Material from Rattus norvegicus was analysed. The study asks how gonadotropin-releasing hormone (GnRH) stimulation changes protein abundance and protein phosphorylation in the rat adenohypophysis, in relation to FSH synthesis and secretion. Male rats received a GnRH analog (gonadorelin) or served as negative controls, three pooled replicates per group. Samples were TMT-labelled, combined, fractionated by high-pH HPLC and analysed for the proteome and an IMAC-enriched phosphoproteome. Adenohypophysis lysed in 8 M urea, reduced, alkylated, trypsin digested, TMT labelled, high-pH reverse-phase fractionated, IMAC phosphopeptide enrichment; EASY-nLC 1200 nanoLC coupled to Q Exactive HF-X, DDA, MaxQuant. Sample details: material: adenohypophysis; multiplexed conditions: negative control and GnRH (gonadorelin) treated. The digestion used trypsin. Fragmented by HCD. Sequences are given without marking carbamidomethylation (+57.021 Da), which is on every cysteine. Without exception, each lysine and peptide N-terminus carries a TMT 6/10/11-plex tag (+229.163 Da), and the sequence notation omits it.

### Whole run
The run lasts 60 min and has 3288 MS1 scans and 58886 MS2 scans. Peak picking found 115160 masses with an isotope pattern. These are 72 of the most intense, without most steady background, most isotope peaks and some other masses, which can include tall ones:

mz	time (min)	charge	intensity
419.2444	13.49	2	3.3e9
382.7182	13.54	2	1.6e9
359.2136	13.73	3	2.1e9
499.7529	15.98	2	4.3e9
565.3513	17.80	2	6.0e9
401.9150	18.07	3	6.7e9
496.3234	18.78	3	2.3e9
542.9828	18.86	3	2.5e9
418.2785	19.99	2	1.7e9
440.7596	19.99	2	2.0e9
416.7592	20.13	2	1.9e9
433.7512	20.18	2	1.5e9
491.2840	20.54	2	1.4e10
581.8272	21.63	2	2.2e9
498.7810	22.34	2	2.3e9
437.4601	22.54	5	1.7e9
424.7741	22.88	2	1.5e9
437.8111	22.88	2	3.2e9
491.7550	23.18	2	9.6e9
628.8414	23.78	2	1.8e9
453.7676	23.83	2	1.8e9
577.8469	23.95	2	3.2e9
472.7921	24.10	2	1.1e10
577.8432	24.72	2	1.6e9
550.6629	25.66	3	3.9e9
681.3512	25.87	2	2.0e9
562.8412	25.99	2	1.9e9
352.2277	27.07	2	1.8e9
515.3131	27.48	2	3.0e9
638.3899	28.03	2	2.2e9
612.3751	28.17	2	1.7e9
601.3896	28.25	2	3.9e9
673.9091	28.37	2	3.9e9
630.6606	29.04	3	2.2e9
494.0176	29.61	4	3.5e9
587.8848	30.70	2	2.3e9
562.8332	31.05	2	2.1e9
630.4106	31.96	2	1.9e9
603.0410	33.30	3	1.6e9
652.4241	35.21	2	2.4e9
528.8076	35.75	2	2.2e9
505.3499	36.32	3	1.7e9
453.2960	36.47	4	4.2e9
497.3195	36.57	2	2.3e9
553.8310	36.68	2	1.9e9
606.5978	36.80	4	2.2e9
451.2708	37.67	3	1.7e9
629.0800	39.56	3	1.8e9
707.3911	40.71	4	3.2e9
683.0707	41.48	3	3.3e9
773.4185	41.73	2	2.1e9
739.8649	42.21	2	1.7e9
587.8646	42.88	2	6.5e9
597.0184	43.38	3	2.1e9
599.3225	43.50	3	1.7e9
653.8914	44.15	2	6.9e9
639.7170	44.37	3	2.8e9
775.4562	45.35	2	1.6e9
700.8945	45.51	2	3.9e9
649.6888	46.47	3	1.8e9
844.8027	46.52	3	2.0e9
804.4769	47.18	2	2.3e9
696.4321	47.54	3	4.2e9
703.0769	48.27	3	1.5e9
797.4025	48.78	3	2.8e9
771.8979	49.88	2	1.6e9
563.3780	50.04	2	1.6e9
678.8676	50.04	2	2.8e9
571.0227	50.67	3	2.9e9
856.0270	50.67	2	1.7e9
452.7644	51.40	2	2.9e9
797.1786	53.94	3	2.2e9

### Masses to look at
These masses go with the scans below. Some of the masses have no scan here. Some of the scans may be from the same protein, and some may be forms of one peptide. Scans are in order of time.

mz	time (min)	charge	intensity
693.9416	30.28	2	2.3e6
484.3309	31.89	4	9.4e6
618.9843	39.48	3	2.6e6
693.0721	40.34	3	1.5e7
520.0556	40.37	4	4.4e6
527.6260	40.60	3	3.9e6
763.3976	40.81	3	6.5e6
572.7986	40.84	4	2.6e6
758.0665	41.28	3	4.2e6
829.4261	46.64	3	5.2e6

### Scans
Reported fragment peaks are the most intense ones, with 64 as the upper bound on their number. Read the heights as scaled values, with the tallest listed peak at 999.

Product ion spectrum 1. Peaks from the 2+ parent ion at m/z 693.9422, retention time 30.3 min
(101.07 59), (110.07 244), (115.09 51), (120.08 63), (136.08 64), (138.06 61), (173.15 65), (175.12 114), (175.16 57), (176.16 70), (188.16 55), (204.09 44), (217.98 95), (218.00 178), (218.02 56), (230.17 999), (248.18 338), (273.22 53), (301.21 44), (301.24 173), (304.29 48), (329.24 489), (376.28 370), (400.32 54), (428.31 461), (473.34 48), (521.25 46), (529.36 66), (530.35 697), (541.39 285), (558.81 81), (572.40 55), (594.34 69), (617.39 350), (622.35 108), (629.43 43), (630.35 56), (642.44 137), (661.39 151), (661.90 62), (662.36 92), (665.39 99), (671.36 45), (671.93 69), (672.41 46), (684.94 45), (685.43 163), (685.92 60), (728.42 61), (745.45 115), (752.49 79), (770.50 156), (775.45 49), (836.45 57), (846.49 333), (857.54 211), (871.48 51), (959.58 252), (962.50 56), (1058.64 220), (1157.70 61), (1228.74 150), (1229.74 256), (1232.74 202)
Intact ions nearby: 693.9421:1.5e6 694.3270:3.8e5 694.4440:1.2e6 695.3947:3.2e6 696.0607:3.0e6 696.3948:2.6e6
Marked peaks:
y(1) +K: 376.28
y(3) +PG: 530.35
y(4) +S: 617.39
y(5) +Q: 745.45
y(6) +T: 846.49
y(7) +I: 959.58
y(8) +V: 1058.64
b(1) +V: 329.24
b(2) +V: 428.31
b(3) +I: 541.39
b(4) +T: 642.44
b(5) +Q: 770.50
b(6) +S: 857.54
y(5)-NH3: 728.42
b(5)-H2O: 752.49
a(1): 301.24
a(2): 400.32
precursor-H2O++: 684.94
precursor-NH3++: 685.43
immonium Q: 101.07
cleaved tag: 230.17
Candidate peptides:
  VVITQSPGK, very strong
Protein: Transmembrane protein 185A (Tmem185a, A0ABK0LVJ2)

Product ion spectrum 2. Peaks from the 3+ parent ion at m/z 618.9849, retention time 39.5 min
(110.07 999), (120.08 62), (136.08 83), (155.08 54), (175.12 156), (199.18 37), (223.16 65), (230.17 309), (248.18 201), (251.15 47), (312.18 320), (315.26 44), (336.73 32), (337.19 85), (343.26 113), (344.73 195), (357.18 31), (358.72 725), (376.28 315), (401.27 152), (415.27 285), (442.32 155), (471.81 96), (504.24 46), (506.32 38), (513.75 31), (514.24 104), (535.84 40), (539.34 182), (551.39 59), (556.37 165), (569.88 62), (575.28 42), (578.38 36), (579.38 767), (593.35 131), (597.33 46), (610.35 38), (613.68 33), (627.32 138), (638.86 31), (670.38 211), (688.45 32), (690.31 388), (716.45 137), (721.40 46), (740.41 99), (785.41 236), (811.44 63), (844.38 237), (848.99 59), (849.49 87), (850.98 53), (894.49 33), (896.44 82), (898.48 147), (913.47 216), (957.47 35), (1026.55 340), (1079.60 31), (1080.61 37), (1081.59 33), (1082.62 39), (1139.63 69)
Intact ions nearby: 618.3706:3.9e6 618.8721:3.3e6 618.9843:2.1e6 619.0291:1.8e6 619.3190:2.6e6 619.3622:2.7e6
Marked peaks:
y(1) +R: 175.12
y(2) +H: 312.18
y(4) +SD: 514.24
y(5) +L: 627.32
y(6) +L: 740.41
y(7) +A: 811.44
y(8) +S: 898.48
b(2) +CN: 504.24
b(3) +A: 575.28
b(4) +D: 690.31
b(6) +PG: 844.38
b(7) +L: 957.47
immonium H: 110.07
cleaved tag: 230.17
Candidate peptides:
  CNADPGLSALLSDHR, very strong
Protein: Hemopexin (Hpx, P20059)
Further peaks fit a co-eluting peptide: LVHHILQDMYK (3+), giving y(1) 376.28, b(2) 442.32, y(2) 539.34, b(3) 579.38, y(3) 670.38, b(4) 716.45, y(4) 785.41, y(5) 913.47, y(6) 1026.55, y(7) 1139.63

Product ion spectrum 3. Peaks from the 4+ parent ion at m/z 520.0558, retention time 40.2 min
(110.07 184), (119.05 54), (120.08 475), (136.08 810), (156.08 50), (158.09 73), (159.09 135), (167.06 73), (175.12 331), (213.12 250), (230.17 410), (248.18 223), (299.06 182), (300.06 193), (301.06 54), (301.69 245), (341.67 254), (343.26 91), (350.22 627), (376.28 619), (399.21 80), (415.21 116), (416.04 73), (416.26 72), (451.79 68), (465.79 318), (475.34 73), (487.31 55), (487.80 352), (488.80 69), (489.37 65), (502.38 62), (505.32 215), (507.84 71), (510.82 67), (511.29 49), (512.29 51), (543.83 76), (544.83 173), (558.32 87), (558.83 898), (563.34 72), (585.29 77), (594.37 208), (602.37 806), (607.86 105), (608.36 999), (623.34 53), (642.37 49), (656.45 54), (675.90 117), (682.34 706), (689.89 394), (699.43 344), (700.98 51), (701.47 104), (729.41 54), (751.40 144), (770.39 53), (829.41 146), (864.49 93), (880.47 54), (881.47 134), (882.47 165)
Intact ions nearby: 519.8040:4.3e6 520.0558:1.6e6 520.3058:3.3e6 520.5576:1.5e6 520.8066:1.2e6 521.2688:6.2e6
Marked peaks:
y(1) +K: 376.28
y(2) +E: 505.32
y(3) +P: 602.37
y(3)++: 301.69
y(4) +P: 699.43
y(4)++: 350.22
b(3)++ +EDK: 416.26
b(4)++ +V: 465.79
b(5)++ +W: 558.83
b(6)++ +V: 608.36
b(7)++ +Y: 689.89
y(2)-H2O: 487.31
immonium Y: 136.08
immonium W: 159.09
cleaved tag: 230.17
Candidate peptides:
  EDKVWVYPPEK, very strong
Protein: Hemopexin (Hpx, P20059)

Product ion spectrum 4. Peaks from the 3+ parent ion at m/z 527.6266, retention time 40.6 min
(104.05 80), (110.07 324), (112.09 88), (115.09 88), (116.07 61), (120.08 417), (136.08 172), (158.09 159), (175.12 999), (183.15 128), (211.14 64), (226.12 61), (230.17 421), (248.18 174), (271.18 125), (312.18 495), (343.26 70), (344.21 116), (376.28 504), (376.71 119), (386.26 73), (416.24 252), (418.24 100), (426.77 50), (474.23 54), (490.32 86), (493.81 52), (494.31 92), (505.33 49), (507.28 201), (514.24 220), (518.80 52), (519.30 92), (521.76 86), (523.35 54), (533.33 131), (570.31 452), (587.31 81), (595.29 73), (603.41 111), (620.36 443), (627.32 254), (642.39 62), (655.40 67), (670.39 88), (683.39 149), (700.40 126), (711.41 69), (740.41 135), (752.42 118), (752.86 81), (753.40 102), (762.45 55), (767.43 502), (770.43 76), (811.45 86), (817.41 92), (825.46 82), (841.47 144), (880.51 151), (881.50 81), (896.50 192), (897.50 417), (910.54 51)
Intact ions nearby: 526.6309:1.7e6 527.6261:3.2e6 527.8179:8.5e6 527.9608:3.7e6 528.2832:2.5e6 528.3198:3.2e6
Relative to scan 2, the neutral mass is about 274.07 Da lighter. Recurring here: scan 2's y(1), y(2), y(4), y(5), y(6) and y(7). Shifted by that mass: scan 2's b(4) to 416.24 (b(2) here), b(6) to 570.31 (b(4) here), b(7) to 683.39 (b(5) here).
Marked peaks:
y(1) +R: 175.12
y(2) +H: 312.18
y(4) +SD: 514.24
y(5) +L: 627.32
y(6) +L: 740.41
y(7) +A: 811.45
b(2) +AD: 416.24
b(4) +PG: 570.31
b(5) +L: 683.39
b(6) +S: 770.43
b(7) +A: 841.47
y(1)-NH3: 158.09
b(6)-H2O: 752.42
a(5): 655.40
immonium H: 110.07
immonium R-NH3: 112.09
cleaved tag: 230.17
Candidate peptides:
  ADPGLSALLSDHR, very strong
Protein: Hemopexin (Hpx, P20059)

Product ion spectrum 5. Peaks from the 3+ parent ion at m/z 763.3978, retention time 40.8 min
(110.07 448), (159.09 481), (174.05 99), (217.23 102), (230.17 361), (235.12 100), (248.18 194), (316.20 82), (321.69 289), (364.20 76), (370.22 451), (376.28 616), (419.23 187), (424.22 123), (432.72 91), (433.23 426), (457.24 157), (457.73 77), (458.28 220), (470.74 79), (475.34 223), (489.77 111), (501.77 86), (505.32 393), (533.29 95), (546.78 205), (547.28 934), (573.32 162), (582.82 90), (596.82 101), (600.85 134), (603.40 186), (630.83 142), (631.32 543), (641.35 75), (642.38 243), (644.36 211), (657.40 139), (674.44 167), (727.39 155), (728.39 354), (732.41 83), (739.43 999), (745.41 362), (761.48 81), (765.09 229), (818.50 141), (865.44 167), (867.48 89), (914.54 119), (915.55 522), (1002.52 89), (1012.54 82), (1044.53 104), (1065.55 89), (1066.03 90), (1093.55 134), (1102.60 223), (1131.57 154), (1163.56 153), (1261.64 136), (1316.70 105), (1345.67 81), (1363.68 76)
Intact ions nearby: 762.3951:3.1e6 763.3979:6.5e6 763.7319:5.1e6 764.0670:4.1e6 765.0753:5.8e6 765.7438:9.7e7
Marked peaks:
y(1) +K: 376.28
y(2) +E: 505.32
y(3) +H: 642.38
y(3)++: 321.69
y(4) +P: 739.43
y(4)++: 370.22
y(6) +SW(+31.99): 1044.53
b(4): 573.32
b(5) +A: 644.36
b(6) +T: 745.41
b(8) +WA: 1002.52
b(9) +E: 1131.57
y(5)-NH3++: 470.74
b(6)-H2O: 727.39
b(6)-NH3: 728.39
int PH: 235.12
immonium H: 110.07
immonium W: 159.09
cleaved tag: 230.17
Candidate peptides:
  SGAQATWAELSW(+31.99)PHEK, moderate
Protein: Hemopexin (Hpx, P20059), if the peptide is right

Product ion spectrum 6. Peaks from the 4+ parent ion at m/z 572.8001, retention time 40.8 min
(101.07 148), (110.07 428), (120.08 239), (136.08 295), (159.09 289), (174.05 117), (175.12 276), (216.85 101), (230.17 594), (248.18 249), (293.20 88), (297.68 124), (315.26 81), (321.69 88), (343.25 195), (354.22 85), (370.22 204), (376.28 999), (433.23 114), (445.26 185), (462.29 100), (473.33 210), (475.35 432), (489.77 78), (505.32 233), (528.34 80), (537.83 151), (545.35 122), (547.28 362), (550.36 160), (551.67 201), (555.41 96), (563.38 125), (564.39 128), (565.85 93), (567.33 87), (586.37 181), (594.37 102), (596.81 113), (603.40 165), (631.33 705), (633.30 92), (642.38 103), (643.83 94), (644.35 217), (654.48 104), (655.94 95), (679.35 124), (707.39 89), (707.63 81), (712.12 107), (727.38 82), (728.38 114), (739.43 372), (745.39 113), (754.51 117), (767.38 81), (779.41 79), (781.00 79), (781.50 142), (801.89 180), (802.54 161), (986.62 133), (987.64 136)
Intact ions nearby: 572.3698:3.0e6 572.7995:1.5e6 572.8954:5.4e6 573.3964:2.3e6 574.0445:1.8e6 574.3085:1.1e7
Marked peaks:
y(1) +K: 376.28
y(2) +E: 505.32
y(3) +H: 642.38
y(3)++: 321.69
y(4) +P: 739.43
y(4)++: 370.22
y(8)++: 643.83
y(9)++ +A: 679.35
b(3) +SGA: 445.26
b(5) +QA: 644.35
b(6)-NH3: 728.38
immonium Q: 101.07
immonium H: 110.07
immonium W: 159.09
cleaved tag: 230.17
Candidate peptides:
  SGAQATWAELSW(+31.99)PHEK, strong
Protein: Hemopexin (Hpx, P20059)

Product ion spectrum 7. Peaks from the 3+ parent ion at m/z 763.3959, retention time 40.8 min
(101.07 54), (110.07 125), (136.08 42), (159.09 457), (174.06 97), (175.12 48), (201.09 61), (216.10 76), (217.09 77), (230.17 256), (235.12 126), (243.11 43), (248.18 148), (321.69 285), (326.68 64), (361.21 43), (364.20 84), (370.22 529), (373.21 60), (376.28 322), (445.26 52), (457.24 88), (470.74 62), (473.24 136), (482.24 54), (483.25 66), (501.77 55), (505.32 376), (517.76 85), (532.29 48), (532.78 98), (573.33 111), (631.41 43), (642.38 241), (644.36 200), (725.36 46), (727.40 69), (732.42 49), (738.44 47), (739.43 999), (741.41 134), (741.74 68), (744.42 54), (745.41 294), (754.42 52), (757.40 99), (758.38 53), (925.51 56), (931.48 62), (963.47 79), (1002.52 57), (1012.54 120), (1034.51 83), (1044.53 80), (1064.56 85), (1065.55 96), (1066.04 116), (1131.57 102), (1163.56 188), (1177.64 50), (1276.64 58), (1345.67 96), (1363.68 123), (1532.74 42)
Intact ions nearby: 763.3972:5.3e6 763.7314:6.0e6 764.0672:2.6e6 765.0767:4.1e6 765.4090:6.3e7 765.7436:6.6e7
Same neutral mass as scan 6, in a different charge state and at about the same time. A modification may sit on another residue here, which would move the fragments between the two sites. Shared peaks include scan 6's b(3), b(5), y(1), y(2), y(3), y(3)++, y(4) and y(4)++.
Marked peaks:
y(1) +K: 376.28
y(2) +E: 505.32
y(3) +H: 642.38
y(3)++: 321.69
y(4) +P: 739.43
y(4)++: 370.22
y(5) +W: 925.51
y(6) +S: 1012.54
b(3) +SGA: 445.26
b(4) +Q: 573.33
b(5) +A: 644.36
b(6) +T: 745.41
b(7) +W(+31.99): 963.47
b(8) +A: 1034.51
b(9) +E: 1163.56
b(10) +L: 1276.64
b(11) +S: 1363.68
y(4)-H2O++: 361.21
b(6)-H2O: 727.40
b(11)-H2O: 1345.67
b(12)-NH3: 1532.74
precursor-H2O+++: 757.40
int AE: 201.09
int PH: 235.12
immonium Q: 101.07
immonium H: 110.07
immonium W: 159.09
cleaved tag: 230.17
Candidate peptides:
  SGAQATW(+31.99)AELSWPHEK, strong
Protein: Hemopexin (Hpx, P20059)

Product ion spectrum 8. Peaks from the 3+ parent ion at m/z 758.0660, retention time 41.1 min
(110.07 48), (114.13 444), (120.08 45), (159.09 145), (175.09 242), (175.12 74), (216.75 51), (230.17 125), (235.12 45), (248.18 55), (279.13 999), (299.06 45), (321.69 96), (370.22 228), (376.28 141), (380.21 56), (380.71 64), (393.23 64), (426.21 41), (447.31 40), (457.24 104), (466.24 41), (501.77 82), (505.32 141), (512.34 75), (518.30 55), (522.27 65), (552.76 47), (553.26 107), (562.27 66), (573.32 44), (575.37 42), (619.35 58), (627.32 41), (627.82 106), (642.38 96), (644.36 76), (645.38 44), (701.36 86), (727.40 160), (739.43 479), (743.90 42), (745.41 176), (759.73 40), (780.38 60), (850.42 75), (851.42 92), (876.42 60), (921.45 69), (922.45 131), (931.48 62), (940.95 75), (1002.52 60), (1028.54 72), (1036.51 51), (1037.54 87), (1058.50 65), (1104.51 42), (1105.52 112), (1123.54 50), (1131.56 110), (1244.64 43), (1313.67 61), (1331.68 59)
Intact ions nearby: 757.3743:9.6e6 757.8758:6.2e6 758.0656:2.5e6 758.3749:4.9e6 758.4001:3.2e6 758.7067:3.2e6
Relative to scan 7, the neutral mass is about 15.99 Da lighter. Shared peaks include that scan's b(5), b(6), y(1), y(2), y(3), y(3)++, y(4) and y(4)++.
Marked peaks:
y(1) +K: 376.28
y(2) +E: 505.32
y(3) +H: 642.38
y(3)++: 321.69
y(4) +P: 739.43
y(4)++: 370.22
y(6) +SW(+15.99): 1028.54
b(4): 573.32
b(5) +A: 644.36
b(6) +T: 745.41
b(7) +W: 931.48
b(8) +A: 1002.52
b(9) +E: 1131.56
b(11) +LS: 1331.68
y(8)-NH3++: 627.32
b(11)-H2O: 1313.67
immonium H: 110.07
immonium W: 159.09
cleaved tag: 230.17
Candidate peptides:
  SGAQATWAELSW(+15.99)PHEK, strong
Protein: Hemopexin (Hpx, P20059)

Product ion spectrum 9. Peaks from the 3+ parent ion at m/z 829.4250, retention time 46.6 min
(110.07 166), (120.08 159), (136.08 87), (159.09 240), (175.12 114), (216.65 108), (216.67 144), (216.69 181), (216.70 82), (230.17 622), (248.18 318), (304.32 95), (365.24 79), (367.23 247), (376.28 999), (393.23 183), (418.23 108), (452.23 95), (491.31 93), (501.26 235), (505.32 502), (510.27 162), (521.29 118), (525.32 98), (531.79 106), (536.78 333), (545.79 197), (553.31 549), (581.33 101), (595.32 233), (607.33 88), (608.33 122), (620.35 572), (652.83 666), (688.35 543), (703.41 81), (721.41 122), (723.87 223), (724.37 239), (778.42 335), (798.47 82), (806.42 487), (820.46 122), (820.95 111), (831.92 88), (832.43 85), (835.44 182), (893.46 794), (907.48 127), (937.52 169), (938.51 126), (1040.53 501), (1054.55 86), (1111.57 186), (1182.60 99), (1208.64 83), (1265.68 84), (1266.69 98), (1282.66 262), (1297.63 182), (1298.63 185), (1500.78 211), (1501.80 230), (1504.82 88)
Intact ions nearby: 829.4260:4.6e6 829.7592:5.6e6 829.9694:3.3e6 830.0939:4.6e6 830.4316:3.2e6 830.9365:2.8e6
Marked peaks:
y(1) +K: 376.28
y(2) +E: 505.32
y(3) +D: 620.35
y(4) +W: 806.42
y(5) +S: 893.46
y(6) +F: 1040.53
y(7) +A: 1111.57
y(8) +A: 1182.60
y(9) +D: 1297.63
b(1) +H: 367.23
b(2) +W: 553.31
b(4) +PQ: 778.42
b(5) +G: 835.44
b(5)++: 418.23
b(7)++ +PS: 510.27
b(8)++ +A: 545.79
b(9)++ +V: 595.32
b(10)++ +D: 652.83
b(11)++ +A: 688.35
b(12)++ +A: 723.87
b(7)-H2O++: 501.26
b(8)-H2O++: 536.78
b(14)-H2O++: 831.92
immonium H: 110.07
immonium F: 120.08
immonium W: 159.09
cleaved tag: 230.17
b(12)++ isotope: 724.37
y(9) isotope: 1298.63
Candidate peptides:
  HWPQGPSAVDAAFSWDEK, very strong
Protein: Hemopexin (Hpx, P20059)

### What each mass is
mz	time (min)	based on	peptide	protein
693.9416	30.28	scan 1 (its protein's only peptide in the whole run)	VVITQSPGK	Tmem185a (rests on one peptide)
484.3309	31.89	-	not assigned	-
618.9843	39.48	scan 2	CNADPGLSALLSDHR	Hpx
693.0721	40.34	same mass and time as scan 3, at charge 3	EDKVWVYPPEK	Hpx
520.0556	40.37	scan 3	EDKVWVYPPEK	Hpx
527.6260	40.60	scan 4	ADPGLSALLSDHR	Hpx
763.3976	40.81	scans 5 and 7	SGAQATW(+31.99)AELSWPHEK	Hpx
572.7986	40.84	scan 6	SGAQATWAELSW(+31.99)PHEK	Hpx
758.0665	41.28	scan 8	SGAQATWAELSW(+15.99)PHEK	Hpx
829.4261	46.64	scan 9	HWPQGPSAVDAAFSWDEK	Hpx

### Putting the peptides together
- Scans 2, 3, 4, 6, 7, 8 and 9: 5 peptides of Hemopexin (Hpx, P20059). These scans cover residues 112-122, 255-269, 298-315 and 385-400 of its 460 residues. Scan 5 may belong here too.